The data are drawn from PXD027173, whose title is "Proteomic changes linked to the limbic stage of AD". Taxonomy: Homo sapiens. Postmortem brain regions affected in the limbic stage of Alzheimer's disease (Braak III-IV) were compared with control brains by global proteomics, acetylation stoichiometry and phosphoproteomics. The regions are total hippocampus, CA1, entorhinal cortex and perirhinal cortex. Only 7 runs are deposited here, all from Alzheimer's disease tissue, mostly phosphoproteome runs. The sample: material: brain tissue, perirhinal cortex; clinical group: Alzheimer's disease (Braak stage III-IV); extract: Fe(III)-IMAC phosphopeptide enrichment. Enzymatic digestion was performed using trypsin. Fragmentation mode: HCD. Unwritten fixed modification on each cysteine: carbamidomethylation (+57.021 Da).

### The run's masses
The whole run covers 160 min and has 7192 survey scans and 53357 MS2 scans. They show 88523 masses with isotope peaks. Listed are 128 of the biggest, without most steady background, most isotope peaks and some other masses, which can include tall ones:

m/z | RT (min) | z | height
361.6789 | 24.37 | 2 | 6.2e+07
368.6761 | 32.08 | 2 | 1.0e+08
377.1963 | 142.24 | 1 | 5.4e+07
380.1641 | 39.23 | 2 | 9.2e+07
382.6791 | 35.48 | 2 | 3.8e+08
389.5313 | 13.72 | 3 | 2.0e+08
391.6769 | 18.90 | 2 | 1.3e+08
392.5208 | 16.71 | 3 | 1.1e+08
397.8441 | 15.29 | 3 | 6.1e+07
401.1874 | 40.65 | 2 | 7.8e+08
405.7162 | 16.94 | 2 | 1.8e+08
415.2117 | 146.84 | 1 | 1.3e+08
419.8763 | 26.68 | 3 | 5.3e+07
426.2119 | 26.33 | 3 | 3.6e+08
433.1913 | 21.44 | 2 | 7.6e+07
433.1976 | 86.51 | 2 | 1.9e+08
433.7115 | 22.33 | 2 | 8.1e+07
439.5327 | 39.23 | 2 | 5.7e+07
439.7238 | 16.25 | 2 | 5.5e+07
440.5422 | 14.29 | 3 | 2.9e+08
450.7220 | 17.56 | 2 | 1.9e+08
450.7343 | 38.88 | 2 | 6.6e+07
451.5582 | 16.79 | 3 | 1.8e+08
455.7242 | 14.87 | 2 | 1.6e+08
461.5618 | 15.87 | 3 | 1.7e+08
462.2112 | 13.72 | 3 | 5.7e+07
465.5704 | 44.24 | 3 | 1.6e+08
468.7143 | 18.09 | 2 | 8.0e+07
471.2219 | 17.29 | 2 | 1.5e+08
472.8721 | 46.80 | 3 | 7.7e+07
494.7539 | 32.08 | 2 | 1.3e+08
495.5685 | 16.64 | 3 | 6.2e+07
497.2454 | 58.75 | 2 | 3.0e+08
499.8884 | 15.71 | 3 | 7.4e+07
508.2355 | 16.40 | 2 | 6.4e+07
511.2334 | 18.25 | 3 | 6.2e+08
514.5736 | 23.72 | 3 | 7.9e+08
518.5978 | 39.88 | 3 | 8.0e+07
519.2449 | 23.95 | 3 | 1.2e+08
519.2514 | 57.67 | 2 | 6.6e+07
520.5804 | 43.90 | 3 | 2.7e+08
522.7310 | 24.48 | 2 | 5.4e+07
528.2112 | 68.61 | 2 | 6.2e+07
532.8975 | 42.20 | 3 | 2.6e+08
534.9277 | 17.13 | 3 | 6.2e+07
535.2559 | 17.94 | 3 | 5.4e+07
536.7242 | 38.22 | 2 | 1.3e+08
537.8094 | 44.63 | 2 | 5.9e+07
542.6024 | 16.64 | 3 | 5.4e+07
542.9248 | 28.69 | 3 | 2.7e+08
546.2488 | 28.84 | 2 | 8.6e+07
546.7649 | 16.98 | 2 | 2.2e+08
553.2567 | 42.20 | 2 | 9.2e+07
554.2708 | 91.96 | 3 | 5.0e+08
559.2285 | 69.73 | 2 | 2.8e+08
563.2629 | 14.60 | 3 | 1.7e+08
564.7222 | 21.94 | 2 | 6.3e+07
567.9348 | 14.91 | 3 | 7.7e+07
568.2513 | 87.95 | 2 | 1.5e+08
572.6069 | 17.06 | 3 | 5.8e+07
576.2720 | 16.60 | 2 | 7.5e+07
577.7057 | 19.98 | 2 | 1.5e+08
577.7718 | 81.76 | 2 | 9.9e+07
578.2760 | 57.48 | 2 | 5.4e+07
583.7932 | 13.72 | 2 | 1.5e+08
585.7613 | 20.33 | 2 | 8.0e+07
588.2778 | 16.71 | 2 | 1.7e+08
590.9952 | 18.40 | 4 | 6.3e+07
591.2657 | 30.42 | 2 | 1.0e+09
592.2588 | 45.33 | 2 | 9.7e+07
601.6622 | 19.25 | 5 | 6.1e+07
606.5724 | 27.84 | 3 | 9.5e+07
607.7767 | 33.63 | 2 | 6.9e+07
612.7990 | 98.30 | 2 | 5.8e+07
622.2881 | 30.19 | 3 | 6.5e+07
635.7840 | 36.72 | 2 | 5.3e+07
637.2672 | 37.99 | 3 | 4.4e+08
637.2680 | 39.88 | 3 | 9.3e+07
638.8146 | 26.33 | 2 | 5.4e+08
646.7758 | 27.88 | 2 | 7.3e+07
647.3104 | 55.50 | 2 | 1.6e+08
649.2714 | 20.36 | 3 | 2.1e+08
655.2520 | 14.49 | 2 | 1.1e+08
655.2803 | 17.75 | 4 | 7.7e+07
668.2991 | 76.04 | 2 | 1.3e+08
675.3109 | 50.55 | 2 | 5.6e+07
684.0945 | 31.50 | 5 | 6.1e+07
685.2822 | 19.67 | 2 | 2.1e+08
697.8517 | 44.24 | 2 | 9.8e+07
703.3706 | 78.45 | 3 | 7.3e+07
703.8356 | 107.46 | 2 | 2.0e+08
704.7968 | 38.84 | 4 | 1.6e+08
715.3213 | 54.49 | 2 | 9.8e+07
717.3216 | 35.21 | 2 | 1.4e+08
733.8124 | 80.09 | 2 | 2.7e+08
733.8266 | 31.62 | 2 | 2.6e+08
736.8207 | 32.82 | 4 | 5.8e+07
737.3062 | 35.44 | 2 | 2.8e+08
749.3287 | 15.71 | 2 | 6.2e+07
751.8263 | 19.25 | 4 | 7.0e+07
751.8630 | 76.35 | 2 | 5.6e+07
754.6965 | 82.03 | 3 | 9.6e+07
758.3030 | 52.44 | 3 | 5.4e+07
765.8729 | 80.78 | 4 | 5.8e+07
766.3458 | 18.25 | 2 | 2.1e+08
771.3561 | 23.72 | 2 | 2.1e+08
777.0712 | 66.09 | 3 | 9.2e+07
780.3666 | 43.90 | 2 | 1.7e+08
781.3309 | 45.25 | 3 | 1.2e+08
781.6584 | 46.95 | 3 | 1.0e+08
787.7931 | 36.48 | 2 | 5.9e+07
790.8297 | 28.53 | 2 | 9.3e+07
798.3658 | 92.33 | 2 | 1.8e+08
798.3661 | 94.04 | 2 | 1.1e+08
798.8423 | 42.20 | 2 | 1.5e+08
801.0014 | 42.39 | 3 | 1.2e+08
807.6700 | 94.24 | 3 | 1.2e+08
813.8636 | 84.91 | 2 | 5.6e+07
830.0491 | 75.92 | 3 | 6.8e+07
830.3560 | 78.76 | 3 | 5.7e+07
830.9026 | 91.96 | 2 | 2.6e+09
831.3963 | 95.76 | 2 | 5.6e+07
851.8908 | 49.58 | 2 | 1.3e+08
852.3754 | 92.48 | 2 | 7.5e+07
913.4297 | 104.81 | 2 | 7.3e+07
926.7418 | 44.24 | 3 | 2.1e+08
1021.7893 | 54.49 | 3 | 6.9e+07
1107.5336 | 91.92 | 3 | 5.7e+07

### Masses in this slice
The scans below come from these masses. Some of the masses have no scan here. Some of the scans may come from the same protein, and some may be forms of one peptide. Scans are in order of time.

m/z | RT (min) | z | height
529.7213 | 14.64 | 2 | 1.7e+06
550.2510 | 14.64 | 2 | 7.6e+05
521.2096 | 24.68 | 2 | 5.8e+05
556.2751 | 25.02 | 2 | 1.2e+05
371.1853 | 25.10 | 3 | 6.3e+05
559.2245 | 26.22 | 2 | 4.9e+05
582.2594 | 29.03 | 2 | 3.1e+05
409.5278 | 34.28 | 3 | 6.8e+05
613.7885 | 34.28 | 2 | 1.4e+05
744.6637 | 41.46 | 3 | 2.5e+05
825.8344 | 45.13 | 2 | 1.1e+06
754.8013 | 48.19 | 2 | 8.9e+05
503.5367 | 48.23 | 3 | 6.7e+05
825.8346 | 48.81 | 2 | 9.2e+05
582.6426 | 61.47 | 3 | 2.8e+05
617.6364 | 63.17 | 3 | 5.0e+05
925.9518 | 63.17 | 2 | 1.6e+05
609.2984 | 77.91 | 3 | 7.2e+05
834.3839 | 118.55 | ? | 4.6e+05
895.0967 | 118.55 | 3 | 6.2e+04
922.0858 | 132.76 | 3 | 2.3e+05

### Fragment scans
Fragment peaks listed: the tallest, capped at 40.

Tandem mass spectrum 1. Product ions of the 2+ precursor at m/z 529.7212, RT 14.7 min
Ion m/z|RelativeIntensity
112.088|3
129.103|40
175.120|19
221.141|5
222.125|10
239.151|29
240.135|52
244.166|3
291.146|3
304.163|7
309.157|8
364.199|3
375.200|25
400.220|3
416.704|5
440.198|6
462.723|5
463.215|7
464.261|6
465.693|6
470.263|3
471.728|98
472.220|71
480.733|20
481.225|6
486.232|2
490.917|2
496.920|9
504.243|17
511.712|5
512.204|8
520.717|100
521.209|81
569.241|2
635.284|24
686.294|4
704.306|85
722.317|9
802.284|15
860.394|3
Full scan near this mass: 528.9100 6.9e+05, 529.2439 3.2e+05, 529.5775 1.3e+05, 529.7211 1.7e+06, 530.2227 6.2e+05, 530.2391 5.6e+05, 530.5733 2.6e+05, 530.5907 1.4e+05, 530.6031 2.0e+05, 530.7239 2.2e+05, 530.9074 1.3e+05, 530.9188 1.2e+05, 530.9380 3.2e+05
Likeliest peptide: QKS(+79.97)MEAER
Reliability: 99%
Other candidates: none
Protein: Intersectin-1 (ITSN1, Q15811)
Fragment matches: 112.088 immonium R-NH3, 175.120 y1, 239.151 b2-H2O, 240.135 b2-NH3, 304.163 y2, 375.200 y3, 416.704 y7-H3PO4++, 465.693 y7++, 480.733 precursor-H3PO4++, 486.232 y4-H2O, 504.243 y4, 520.717 precursor-H2O++, 521.209 precursor-NH3++, 635.284 y5, 704.306 y6-H3PO4, 802.284 y6

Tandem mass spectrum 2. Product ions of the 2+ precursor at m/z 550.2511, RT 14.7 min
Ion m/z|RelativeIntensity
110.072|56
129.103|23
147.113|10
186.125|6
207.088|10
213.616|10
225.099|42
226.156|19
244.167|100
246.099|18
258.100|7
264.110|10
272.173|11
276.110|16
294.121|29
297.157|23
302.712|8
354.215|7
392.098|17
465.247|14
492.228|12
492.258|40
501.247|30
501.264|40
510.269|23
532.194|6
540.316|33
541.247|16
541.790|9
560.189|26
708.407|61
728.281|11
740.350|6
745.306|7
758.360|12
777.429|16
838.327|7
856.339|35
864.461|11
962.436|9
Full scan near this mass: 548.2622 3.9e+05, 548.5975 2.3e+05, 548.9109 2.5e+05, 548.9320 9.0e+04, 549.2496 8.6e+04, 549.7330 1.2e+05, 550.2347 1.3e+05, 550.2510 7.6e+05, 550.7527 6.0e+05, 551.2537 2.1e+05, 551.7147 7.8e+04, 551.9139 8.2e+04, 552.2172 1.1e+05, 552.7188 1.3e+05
Likeliest peptide: HSS(+79.97)PAPAQPK
Reliability: 99%
Other candidates: none
Protein: Ubiquitin carboxyl-terminal hydrolase 31 (USP31, Q70CQ4)
Fragment matches: 110.072 immonium H, 129.103 y1-H2O, 147.113 y1, 207.088 b2-H2O, 225.099 b2, 226.156 y2-H2O, 244.167 y2, 294.121 b3-H3PO4, 297.157 int(PAQ), 354.215 y3-H2O, 392.098 b3, 465.247 int(PAPAQ), 501.264 precursor-H3PO4++, 532.194 a5, 540.316 y5, 541.247 precursor-H2O++, 560.189 b5, 708.407 y7, 728.281 b7, 758.360 b8-H3PO4, 777.429 y8-H3PO4, 838.327 b8-H2O, 856.339 b8, 864.461 y9-H3PO4, 962.436 y9

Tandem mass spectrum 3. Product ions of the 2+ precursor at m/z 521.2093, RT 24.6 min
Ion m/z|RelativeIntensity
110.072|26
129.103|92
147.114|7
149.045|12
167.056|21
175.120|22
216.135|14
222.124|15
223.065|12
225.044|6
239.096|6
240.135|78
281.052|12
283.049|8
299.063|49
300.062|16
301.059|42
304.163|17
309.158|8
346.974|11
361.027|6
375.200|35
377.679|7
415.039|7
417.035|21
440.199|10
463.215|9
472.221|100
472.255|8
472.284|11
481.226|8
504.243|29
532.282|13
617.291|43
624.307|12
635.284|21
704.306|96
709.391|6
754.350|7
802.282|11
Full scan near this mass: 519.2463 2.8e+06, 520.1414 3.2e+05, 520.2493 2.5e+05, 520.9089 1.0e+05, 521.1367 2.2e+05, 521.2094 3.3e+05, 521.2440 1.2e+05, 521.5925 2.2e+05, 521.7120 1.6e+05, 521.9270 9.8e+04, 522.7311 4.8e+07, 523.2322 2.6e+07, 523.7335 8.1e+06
Against scan 1, this peptide measures about 17.02 Da lighter. Shared peaks include that scan's y1, y2, y3, y4, y5 and y6.
Likeliest peptide: (-17.03)-QKS(+79.97)MEAER
Reliability: 99%
Other candidates: none
Protein: Intersectin-1 (ITSN1, Q15811)
Fragment matches: 175.120 y1, 222.124 b2-H2O, 240.135 b2, 304.163 y2, 309.158 b3-H3PO4, 375.200 y3, 440.199 b4-H3PO4, 472.221 precursor-H3PO4++, 504.243 y4, 635.284 y5, 704.306 y6-H3PO4, 802.282 y6

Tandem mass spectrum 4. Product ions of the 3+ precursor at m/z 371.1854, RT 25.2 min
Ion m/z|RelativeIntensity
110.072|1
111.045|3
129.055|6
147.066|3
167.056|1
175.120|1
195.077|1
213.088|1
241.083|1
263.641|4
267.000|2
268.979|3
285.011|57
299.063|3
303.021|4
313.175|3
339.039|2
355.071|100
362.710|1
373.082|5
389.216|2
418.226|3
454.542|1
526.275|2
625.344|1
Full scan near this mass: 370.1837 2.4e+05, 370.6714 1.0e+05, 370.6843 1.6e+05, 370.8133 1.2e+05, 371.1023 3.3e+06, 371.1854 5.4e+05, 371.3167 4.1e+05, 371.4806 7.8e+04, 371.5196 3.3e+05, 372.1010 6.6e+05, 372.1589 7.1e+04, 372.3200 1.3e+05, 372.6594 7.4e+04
Likeliest peptide: EEEVVHVDR
Reliability: 90%
Other candidates: none
Protein: Syntaxin-1B (STX1B, P61266)
Fragment matches: 110.072 immonium H, 175.120 y1, 241.083 b2-H2O, 263.641 y4++, 313.175 y5++, 362.710 y6++, 389.216 y3, 418.226 y7-H2O++, 526.275 y4, 625.344 y5

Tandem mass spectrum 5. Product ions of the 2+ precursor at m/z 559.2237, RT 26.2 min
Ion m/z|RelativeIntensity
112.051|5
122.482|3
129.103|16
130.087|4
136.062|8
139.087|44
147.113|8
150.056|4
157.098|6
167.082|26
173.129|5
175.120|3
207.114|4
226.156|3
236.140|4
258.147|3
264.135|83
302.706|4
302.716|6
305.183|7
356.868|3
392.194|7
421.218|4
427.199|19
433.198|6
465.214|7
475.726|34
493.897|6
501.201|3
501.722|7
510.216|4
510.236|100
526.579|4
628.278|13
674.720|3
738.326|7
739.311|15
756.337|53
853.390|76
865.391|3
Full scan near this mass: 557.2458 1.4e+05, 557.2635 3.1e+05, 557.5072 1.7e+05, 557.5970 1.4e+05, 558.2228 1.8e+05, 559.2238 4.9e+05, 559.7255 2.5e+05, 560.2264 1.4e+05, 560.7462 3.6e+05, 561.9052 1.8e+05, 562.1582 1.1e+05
Likeliest peptide: S(+79.97)PPQYCGTK
Reliability: 99%
Other candidates: none
Protein: T-box brain protein 1 (TBR1, Q16650)
Fragment matches: 129.103 y1-H2O, 130.087 y1-NH3, 147.113 y1, 167.082 b2-H3PO4, 264.135 b3-H3PO4, 305.183 y3, 392.194 b4-H3PO4, 427.199 y7++, 465.214 y4, 475.726 y8++, 510.236 precursor-H3PO4++, 628.278 y5, 738.326 y6-H2O, 739.311 y6-NH3, 756.337 y6, 853.390 y7

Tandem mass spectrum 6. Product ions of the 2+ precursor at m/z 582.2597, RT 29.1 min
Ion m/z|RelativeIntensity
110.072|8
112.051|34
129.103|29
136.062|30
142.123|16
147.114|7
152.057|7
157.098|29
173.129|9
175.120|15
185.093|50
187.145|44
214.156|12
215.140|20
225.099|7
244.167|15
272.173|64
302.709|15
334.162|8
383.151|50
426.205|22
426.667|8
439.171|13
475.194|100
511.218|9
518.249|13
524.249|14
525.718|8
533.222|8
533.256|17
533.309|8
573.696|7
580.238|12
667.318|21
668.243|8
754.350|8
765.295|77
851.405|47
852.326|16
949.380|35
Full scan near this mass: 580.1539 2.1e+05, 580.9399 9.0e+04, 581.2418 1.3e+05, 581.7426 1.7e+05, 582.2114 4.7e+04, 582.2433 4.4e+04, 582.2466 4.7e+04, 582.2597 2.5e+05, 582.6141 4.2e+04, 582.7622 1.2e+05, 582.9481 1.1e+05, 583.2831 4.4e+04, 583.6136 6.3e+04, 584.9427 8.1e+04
Likeliest peptide: LTPSPNDS(+79.97)PR
Reliability: 99%
Other candidates: none
Protein: T-box brain protein 1 (TBR1, Q16650)
Fragment matches: 157.098 int(PS-CO), 175.120 y1, 185.093 int(PS), 187.145 a2, 215.140 b2, 272.173 y2, 334.162 y6-H3PO4++, 383.151 y6++, 426.205 y8-H3PO4++, 426.667 y7++, 439.171 y3, 475.194 y8++, 511.218 int(PSPND), 525.718 y9++, 667.318 y6-H3PO4, 668.243 y5, 754.350 y7-H3PO4, 765.295 y6, 851.405 y8-H3PO4, 852.326 y7, 949.380 y8

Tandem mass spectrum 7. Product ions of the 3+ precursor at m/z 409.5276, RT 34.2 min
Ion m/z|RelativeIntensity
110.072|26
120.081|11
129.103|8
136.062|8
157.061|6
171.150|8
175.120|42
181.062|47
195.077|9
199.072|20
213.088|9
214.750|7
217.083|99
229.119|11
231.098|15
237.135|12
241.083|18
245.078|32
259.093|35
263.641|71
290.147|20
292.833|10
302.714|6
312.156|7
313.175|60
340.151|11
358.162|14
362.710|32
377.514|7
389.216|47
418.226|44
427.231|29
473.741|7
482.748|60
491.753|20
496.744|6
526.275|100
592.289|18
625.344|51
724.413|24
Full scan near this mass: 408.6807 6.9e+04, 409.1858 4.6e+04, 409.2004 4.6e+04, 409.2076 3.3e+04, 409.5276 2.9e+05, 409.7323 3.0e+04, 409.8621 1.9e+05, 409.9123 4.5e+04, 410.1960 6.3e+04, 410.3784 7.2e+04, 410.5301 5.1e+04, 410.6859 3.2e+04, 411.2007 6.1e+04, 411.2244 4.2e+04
Against scan 4, this peptide measures about 115.03 Da heavier. Recurring here: scan 4's y1, y3, y4, y4++, y5, y5++ and y6++.
Likeliest peptide: DEEEVVHVDR
Reliability: 99%
Other candidates: none
Protein: Syntaxin-1B (STX1B, P61266)
Fragment matches: 110.072 immonium H, 175.120 y1, 217.083 a2, 229.119 int(EV), 231.098 int(EE-CO), 237.135 int(VH), 241.083 int(EE-H2O), 245.078 b2, 259.093 int(EE), 263.641 y4++, 290.147 y2, 313.175 y5++, 340.151 int(EEV-H2O), 358.162 int(EEV), 362.710 y6++, 389.216 y3, 418.226 y7-H2O++, 427.231 y7++, 482.748 y8-H2O++, 491.753 y8++, 526.275 y4, 625.344 y5, 724.413 y6

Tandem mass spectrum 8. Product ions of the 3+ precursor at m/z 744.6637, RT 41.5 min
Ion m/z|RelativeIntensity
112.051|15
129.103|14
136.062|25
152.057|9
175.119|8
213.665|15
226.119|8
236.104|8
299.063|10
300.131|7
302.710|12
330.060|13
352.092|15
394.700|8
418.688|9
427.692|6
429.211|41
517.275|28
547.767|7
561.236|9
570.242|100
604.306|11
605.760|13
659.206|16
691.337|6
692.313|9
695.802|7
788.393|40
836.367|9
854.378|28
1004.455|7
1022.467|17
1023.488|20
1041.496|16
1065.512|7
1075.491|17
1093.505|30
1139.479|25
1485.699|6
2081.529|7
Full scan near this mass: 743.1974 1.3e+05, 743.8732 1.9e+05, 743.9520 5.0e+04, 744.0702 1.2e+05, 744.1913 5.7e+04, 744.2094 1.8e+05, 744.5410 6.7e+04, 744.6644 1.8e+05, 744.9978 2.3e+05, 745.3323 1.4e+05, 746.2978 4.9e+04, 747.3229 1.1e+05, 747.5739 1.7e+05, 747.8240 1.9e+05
Likeliest peptide: AGGGGAGGPGASGPAAPSS(+79.97)PSSPSSAR
Reliability: 85%
Other candidates: AGGGGAGGPGASGPAAPS(+79.97)SPSSPSSAR 5%
Too few site-determining ions to place the modification firmly.
Protein: Ubiquitin carboxyl-terminal hydrolase 31 (USP31, Q70CQ4)
Fragment matches under the best match: 175.119 y1, 226.119 int(PGA), 300.131 b5, 352.092 int(PSS(+79.97)), 394.700 y8++, 429.211 y9-H3PO4++, 517.275 y5, 561.236 y11-H2O++, 570.242 y11++, 604.306 y6, 605.760 y12++, 691.337 y7, 692.313 b11-H2O, 788.393 y8, 836.367 b13-H2O, 854.378 b13, 1004.455 b15-H2O, 1022.467 b15, 1041.496 y11-H3PO4, 1065.512 a16, 1075.491 b16-H2O, 1093.505 b16, 1139.479 y11

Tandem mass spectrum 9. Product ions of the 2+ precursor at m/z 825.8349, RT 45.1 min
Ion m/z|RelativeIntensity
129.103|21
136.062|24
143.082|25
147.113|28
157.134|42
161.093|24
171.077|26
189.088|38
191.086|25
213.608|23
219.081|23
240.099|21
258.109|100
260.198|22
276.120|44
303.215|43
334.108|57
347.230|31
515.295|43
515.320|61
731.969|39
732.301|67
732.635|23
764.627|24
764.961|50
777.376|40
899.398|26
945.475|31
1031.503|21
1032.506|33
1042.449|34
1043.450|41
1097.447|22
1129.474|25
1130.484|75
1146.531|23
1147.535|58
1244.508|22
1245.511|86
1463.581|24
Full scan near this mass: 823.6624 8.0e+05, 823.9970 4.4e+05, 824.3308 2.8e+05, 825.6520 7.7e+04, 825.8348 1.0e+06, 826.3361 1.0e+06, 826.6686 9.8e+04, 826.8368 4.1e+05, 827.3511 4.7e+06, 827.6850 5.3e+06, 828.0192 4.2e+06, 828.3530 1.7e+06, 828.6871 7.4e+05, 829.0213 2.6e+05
Likeliest peptide: STSMDSGSSES(+79.97)PASLK
Reliability: 70%
Other candidates: STSMDSGSS(+79.97)ESPASLK 20%; STSMDSGS(+79.97)SESPASLK 10%
Too few site-determining ions to place the modification firmly.
Protein: Intersectin-1 (ITSN1, Q15811)
Fragment matches under the best match: 129.103 y1-H2O, 147.113 y1, 161.093 a2, 171.077 b2-H2O, 189.088 b2, 258.109 b3-H2O, 260.198 y2, 276.120 b3, 334.108 int(SMD), 347.230 y3, 515.320 y5, 1031.503 y11-H3PO4, 1042.449 y10, 1043.450 y10 iso1, 1129.474 y11, 1146.531 y12-H3PO4, 1244.508 y12

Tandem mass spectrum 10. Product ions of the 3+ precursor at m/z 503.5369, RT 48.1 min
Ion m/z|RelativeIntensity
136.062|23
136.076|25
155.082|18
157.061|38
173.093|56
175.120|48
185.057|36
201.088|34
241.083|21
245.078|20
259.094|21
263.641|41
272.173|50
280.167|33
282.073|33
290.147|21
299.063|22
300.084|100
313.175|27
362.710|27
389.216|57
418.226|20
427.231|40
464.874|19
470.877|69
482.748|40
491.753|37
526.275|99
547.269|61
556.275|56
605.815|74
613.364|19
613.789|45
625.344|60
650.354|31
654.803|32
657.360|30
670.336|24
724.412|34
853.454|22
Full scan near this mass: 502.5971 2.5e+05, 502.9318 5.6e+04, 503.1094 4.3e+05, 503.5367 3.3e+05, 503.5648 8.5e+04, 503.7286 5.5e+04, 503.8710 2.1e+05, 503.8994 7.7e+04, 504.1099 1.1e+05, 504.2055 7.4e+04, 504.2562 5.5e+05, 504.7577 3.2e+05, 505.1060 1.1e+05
Relative to scan 7, the neutral mass is about 282.03 Da heavier. The peaks in common include that scan's y4, y4++, y5, y5++, y6, y6++, y7++ and y8++.
Likeliest peptide: S(+79.97)DDEEEVVHVDR
Reliability: 99%
Other candidates: none
Protein: Syntaxin-1B (STX1B, P61266)
Fragment matches: 175.120 y1, 185.057 b2-H3PO4, 241.083 int(EE-H2O), 245.078 int(DE), 259.094 int(EE), 263.641 y4++, 290.147 y2, 300.084 b3-H3PO4, 313.175 y5++, 362.710 y6++, 389.216 y3, 418.226 y7-H2O++, 427.231 y7++, 470.877 precursor-H3PO4+++, 482.748 y8-H2O++, 491.753 y8++, 526.275 y4, 547.269 y9-H2O++, 556.275 y9++, 613.789 y10++, 625.344 y5, 724.412 y6, 853.454 y7

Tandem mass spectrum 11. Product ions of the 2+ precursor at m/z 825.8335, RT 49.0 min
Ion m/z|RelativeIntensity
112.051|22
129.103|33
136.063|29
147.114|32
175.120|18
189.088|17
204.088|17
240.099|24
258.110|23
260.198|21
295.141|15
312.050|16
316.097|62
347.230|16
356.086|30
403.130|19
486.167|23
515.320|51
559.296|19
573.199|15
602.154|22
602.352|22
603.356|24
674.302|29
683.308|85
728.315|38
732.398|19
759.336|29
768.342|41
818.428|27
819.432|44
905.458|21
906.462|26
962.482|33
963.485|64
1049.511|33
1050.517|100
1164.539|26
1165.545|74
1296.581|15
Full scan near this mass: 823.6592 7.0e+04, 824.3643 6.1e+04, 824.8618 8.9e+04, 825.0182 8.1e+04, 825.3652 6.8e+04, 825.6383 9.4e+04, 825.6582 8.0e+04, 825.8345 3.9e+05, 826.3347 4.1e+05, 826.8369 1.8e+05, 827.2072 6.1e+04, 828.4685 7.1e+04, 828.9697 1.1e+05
Likeliest peptide: STS(+79.97)MDSGSSESPASLK
Reliability: 90%
Other candidates: none
Protein: Intersectin-1 (ITSN1, Q15811)
Fragment matches: 129.103 y1-H2O, 147.114 y1, 189.088 b2, 258.110 b3-H3PO4, 260.198 y2, 347.230 y3, 356.086 b3, 515.320 y5, 602.154 b5, 602.352 y6, 818.428 y8, 905.458 y9, 962.482 y10, 1049.511 y11, 1164.539 y12

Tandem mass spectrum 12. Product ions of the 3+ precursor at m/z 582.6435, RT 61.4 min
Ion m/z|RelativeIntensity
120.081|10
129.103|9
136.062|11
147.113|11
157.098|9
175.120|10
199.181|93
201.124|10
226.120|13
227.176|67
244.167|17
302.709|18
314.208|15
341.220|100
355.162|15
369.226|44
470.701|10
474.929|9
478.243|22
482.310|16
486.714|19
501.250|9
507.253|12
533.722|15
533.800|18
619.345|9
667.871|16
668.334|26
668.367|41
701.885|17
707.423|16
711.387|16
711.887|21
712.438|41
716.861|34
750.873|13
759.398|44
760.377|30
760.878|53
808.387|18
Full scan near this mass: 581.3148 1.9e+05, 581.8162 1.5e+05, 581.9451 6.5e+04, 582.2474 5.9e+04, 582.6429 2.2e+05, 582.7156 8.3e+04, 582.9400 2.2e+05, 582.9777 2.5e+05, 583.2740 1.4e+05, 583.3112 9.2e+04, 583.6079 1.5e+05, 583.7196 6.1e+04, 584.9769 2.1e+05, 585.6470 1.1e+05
Likeliest peptide: LLSPGTSKIT(+79.97)PTEPPK
Reliability: 70%
Other candidates: LLSPGTS(+79.97)KITPTEPPK 10%; LLSPGT(+79.97)SKITPTEPPK 5%
Too few site-determining ions to place the modification firmly.
Protein: Intersectin-1 (ITSN1, Q15811)
Fragment matches under the best match: 129.103 y1-H2O, 147.113 y1, 199.181 a2, 201.124 int(LS), 227.176 b2, 244.167 y2, 314.208 b3, 341.220 y3, 478.243 y13+++, 507.253 y14+++, 619.345 y12-H3PO4++, 667.871 y13-H3PO4++, 668.334 y12++, 668.367 y6, 711.387 y14-H3PO4++, 711.887 y14-H3PO4++ iso1, 716.861 y13++, 760.377 y14++, 760.878 y14++ iso1

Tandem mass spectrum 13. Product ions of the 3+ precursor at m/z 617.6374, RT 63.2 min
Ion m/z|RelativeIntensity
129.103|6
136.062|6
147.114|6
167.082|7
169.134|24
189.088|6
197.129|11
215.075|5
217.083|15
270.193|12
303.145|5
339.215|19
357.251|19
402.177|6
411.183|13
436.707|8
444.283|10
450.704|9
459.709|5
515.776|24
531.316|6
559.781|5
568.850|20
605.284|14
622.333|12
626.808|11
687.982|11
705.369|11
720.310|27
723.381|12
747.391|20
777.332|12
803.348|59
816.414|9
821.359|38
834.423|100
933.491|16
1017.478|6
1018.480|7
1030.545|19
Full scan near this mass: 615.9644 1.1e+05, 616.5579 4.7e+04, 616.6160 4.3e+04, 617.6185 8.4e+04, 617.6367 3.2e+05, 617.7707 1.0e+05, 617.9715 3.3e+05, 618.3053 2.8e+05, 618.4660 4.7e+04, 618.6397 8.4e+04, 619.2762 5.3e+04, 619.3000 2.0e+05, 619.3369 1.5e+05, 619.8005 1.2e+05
Likeliest peptide: RIS(+79.97)PADTPVSESSSPLK
Reliability: 99%
Other candidates: none
Protein: T-box brain protein 1 (TBR1, Q16650)
Fragment matches: 129.103 y1-H2O, 147.114 y1, 169.134 int(PV-CO), 189.088 int(DT-CO), 197.129 int(PV), 217.083 int(DT), 270.193 b2, 303.145 b5++, 339.215 b3-H3PO4, 357.251 y3, 402.177 b7-H2O++, 411.183 b7++, 444.283 y4, 450.704 b8-H2O++, 459.709 b8++, 515.776 y10++, 531.316 y5, 605.284 b5, 622.333 b6-H3PO4, 720.310 b6, 723.381 b7-H3PO4, 747.391 y7, 803.348 b7-H2O, 816.414 y8-H2O, 821.359 b7, 834.423 y8, 933.491 y9, 1017.478 b9, 1018.480 b9 iso1, 1030.545 y10

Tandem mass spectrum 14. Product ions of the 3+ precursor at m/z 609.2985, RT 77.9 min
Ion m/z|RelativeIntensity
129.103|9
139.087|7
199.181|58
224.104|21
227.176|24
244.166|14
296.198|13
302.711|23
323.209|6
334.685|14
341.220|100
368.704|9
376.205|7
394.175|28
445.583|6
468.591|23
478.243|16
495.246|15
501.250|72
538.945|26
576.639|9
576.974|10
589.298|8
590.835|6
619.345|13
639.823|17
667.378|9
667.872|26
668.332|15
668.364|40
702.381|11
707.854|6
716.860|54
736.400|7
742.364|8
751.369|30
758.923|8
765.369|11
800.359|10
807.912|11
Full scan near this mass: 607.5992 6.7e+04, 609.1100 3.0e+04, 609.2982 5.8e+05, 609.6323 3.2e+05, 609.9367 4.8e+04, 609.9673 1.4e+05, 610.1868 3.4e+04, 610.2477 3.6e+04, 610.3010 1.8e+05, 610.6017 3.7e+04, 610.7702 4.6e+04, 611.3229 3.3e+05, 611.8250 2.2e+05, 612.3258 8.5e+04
Likeliest peptide: LLS(+79.97)PGTSKIT(+79.97)PTEPPK
Reliability: 80%
Other candidates: LLS(+79.97)PGTS(+79.97)KITPTEPPK 15%
Too few site-determining ions to place the modification firmly.
Protein: Intersectin-1 (ITSN1, Q15811)
Fragment matches under the best match: 129.103 y1-H2O, 199.181 a2, 227.176 b2, 244.166 y2, 296.198 b3-H3PO4, 323.209 y3-H2O, 334.685 y6++, 341.220 y3, 376.205 y7-H3PO4++, 394.175 b3, 478.243 y13+++, 576.639 precursor-H3PO4+++, 576.974 precursor-H3PO4+++ iso1, 589.298 y10++, 590.835 y11-H3PO4++, 619.345 y12-H3PO4++, 639.823 y11++, 667.872 y13-H3PO4++, 668.332 y12++, 668.364 y6, 707.854 y13-H2O++, 716.860 y13++, 751.369 y14-H3PO4++, 800.359 y14++, 807.912 y15-H3PO4++

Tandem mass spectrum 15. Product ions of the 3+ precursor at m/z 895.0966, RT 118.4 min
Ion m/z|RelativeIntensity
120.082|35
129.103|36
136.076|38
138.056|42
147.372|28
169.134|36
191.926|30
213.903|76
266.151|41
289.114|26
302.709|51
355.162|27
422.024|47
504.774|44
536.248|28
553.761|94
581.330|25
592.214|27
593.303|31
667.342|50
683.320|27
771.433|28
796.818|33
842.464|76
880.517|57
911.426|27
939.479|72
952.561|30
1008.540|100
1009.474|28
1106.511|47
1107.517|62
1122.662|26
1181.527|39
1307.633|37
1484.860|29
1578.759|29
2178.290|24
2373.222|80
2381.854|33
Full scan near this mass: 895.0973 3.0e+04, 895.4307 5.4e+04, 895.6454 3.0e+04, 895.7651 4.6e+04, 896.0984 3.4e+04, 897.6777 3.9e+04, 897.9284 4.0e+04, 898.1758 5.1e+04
Likeliest peptide: SNSPPALGPEACPVSLPS(+79.97)PPEASTLK
Reliability: 60%
Other candidates: none
Protein: Sharpin (SHARPIN, Q9H0F6), if the peptide is right
Fragment matches: 129.103 y1-H2O, 266.151 int(PPA), 289.114 b3, 355.162 int(GPEA), 504.774 y10-H3PO4++, 536.248 b6-H2O, 553.761 y10++, 667.342 b7, 842.464 y8, 1008.540 y10-H3PO4, 1106.511 y10, 1107.517 y10 iso1, 1181.527 b12

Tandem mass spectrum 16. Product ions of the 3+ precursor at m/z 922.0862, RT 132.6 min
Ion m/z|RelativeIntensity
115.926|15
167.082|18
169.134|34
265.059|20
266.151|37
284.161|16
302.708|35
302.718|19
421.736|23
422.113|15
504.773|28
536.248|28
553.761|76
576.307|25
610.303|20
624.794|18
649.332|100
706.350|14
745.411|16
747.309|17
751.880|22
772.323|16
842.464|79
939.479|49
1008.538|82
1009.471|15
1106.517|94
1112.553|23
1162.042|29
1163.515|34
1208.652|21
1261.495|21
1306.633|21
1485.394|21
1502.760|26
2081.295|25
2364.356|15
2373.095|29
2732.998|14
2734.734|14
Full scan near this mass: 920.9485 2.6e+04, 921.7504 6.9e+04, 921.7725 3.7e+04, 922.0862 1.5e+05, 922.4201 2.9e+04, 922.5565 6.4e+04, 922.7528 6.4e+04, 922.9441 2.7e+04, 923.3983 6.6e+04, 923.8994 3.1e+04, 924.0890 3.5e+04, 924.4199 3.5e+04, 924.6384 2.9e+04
Likeliest peptide: SNS(+79.97)PPALGPEACPVSLPS(+79.97)PPEASTLK at M+1
Reliability: 45%
Other candidates: S(+79.97)NSPPALGPEACPVSLPS(+79.97)PPEASTLK at M+1 40%
Too few site-determining ions to place the modification firmly.
Protein: Sharpin (SHARPIN, Q9H0F6)
Fragment matches under the best match: 265.059 int(S(+79.97)P), 266.151 int(PPA), 284.161 int(PVS), 421.736 y8++, 504.773 y10-H3PO4++, 536.248 b6-H3PO4, 553.761 y10++, 610.303 y11++, 649.332 b7-H3PO4, 706.350 b8-H3PO4, 745.411 y7, 747.309 b7, 751.880 y14++, 842.464 y8, 1008.538 y10-H3PO4, 1009.471 y9, 1106.517 y10, 1163.515 b12-H3PO4, 1208.652 y12-H3PO4, 1261.495 b12, 1306.633 y12, 1502.760 y14

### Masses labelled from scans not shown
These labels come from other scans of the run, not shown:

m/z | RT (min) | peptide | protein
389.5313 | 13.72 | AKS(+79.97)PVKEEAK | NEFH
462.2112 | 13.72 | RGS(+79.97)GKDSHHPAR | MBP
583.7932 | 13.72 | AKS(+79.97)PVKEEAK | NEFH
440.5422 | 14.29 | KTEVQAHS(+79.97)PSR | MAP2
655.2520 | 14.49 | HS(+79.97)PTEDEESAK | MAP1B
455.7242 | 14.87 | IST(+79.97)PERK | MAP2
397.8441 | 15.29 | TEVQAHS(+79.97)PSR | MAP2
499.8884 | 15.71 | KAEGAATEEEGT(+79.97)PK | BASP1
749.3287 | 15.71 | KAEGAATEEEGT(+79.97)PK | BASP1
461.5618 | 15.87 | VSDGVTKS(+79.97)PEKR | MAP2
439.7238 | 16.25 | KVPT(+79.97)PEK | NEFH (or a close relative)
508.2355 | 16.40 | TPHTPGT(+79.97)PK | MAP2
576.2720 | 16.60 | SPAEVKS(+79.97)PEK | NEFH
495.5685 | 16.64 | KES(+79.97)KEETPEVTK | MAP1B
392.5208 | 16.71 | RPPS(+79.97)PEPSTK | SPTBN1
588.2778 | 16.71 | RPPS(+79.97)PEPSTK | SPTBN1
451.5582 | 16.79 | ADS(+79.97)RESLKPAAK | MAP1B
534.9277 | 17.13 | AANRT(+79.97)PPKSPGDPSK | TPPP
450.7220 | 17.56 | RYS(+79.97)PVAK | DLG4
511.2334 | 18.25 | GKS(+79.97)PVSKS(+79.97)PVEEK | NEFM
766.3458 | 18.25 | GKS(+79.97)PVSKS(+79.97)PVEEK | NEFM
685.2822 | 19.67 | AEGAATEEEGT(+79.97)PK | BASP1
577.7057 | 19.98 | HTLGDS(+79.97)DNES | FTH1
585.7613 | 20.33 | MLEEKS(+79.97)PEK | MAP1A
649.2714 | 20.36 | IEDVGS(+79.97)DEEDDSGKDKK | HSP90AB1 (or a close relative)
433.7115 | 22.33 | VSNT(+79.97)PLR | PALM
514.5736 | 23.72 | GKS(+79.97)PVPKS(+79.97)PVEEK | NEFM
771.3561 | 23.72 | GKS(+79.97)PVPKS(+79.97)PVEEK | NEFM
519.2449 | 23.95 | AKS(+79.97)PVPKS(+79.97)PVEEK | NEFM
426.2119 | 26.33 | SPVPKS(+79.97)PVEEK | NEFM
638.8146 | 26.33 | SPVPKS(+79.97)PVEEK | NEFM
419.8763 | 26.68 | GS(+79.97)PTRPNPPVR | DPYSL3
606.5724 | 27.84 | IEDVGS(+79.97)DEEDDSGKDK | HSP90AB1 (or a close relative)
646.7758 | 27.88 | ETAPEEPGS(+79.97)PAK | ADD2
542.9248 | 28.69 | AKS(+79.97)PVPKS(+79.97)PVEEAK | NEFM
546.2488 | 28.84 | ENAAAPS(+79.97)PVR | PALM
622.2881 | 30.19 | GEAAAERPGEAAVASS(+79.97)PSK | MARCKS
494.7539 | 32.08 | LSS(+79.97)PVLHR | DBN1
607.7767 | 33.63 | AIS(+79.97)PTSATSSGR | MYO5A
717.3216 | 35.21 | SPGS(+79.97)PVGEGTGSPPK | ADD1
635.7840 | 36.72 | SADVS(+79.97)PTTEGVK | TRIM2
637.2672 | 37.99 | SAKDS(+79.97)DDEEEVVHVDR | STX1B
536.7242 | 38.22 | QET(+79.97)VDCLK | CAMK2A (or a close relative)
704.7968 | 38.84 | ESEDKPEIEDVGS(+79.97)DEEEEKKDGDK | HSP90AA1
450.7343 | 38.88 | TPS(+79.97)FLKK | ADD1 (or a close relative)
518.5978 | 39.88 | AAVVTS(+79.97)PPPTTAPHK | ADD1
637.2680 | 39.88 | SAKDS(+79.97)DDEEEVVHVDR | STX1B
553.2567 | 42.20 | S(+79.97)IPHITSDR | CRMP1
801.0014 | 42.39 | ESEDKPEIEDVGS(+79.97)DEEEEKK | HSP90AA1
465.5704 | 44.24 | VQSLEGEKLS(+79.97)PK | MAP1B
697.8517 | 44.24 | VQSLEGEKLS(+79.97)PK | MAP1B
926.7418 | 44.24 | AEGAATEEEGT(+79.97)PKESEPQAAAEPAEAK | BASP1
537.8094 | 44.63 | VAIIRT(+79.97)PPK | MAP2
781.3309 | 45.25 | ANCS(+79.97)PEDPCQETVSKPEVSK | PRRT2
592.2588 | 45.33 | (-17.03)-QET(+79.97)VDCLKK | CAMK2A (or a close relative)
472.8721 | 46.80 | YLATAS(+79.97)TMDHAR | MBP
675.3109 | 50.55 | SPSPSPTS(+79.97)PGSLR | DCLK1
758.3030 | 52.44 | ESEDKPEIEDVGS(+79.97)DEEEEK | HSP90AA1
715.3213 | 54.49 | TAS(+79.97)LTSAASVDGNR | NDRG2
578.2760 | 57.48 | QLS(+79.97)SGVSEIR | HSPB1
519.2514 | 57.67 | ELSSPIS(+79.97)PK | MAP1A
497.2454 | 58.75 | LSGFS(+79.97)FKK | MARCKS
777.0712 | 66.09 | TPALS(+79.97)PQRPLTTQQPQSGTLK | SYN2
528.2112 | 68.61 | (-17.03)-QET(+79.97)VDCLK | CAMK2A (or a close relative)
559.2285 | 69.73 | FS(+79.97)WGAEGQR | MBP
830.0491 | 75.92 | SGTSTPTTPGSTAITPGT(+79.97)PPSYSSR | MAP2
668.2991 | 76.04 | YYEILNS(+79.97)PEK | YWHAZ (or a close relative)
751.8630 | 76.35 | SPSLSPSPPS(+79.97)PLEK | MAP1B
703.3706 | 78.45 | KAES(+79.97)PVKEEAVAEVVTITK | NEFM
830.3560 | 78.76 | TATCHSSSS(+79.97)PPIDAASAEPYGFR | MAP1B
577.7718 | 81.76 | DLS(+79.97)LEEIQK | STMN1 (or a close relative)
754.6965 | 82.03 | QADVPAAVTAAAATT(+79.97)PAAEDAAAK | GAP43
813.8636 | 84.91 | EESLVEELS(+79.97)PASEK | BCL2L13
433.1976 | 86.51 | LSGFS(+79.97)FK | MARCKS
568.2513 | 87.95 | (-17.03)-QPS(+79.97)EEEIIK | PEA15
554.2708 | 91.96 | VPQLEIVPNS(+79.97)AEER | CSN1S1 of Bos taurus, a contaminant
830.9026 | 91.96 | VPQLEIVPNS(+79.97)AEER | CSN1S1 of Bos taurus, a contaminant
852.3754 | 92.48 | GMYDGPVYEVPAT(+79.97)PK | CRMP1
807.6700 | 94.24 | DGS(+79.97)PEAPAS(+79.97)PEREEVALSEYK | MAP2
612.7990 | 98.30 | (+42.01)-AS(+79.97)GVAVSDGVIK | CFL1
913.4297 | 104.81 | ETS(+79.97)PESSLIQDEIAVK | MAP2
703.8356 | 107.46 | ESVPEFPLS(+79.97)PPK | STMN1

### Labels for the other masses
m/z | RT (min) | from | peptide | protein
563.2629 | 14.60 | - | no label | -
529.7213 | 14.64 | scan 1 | QKS(+79.97)MEAER | ITSN1
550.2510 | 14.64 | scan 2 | HSS(+79.97)PAPAQPK | USP31
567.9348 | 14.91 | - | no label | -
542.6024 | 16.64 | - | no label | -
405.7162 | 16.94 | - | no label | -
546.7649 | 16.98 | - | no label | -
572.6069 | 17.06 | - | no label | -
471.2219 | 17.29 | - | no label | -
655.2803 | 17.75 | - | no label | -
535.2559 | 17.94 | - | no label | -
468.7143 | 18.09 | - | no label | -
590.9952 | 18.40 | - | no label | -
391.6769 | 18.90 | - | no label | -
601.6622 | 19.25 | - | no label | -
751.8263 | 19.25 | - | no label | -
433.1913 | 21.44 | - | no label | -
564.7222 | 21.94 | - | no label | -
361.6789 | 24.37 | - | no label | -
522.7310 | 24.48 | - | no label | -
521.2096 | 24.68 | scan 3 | (-17.03)-QKS(+79.97)MEAER | ITSN1
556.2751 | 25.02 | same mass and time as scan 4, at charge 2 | EEEVVHVDR | STX1B
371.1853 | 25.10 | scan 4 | EEEVVHVDR | STX1B
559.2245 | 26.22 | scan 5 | S(+79.97)PPQYCGTK | TBR1
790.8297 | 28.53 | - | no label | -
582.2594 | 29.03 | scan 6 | LTPSPNDS(+79.97)PR | TBR1
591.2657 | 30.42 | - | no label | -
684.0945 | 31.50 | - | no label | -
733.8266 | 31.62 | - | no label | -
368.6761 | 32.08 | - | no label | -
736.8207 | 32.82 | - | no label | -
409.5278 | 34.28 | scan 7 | DEEEVVHVDR | STX1B
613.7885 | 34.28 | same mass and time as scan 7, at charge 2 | DEEEVVHVDR | STX1B
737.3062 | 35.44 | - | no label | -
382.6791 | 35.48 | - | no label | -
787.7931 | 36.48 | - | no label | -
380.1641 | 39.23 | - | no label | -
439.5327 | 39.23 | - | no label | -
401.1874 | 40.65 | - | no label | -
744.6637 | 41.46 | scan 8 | AGGGGAGGPGASGPAAPSS(+79.97)PSSPSSAR (site uncertain) | USP31
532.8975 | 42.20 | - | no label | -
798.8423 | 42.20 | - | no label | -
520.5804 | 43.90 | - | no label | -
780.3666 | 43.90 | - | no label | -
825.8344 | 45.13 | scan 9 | STSMDSGSSES(+79.97)PASLK (site uncertain) | ITSN1
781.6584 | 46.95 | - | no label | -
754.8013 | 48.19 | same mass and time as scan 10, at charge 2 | S(+79.97)DDEEEVVHVDR | STX1B
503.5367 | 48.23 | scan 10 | S(+79.97)DDEEEVVHVDR | STX1B
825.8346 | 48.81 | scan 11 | STS(+79.97)MDSGSSESPASLK | ITSN1
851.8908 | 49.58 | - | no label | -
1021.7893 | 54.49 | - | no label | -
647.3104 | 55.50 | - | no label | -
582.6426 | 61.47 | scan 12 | LLSPGTSKIT(+79.97)PTEPPK (site uncertain) | ITSN1
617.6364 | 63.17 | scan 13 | RIS(+79.97)PADTPVSESSSPLK | TBR1
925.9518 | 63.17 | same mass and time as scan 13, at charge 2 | RIS(+79.97)PADTPVSESSSPLK | TBR1
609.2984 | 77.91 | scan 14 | LLS(+79.97)PGTSKIT(+79.97)PTEPPK (site uncertain) | ITSN1
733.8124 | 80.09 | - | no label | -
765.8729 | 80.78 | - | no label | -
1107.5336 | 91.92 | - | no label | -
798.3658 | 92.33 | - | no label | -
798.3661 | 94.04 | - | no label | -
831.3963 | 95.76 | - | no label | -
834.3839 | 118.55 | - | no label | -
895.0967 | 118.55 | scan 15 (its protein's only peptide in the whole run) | SNSPPALGPEACPVSLPS(+79.97)PPEASTLK (uncertain) | SHARPIN, if the peptide is right (rests on one peptide)
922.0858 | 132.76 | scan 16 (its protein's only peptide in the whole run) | SNS(+79.97)PPALGPEACPVSLPS(+79.97)PPEASTLK at M+1 (site uncertain) | SHARPIN (rests on one peptide)
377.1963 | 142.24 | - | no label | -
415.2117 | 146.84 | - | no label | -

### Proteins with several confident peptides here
- Scans 1, 3, 9, 11, 12 and 14: 3 peptides of Intersectin-1 (ITSN1, Q15811). These scans cover residues 622-629, 976-991 and 1135-1150 of its 1721 residues.
- Scans 2 and 8: 2 peptides of Ubiquitin carboxyl-terminal hydrolase 31 (USP31, Q70CQ4). These scans cover residues 33-59 and 1087-1096 of its 1352 residues.
- Scans 4, 7 and 10: 3 peptides of Syntaxin-1B (STX1B, P61266). These scans cover residues 14-25 of its 288 residues.
- Scans 5, 6 and 13: 3 peptides of T-box brain protein 1 (TBR1, Q16650). These scans cover residues 407-416, 549-557 and 639-655 of its 682 residues.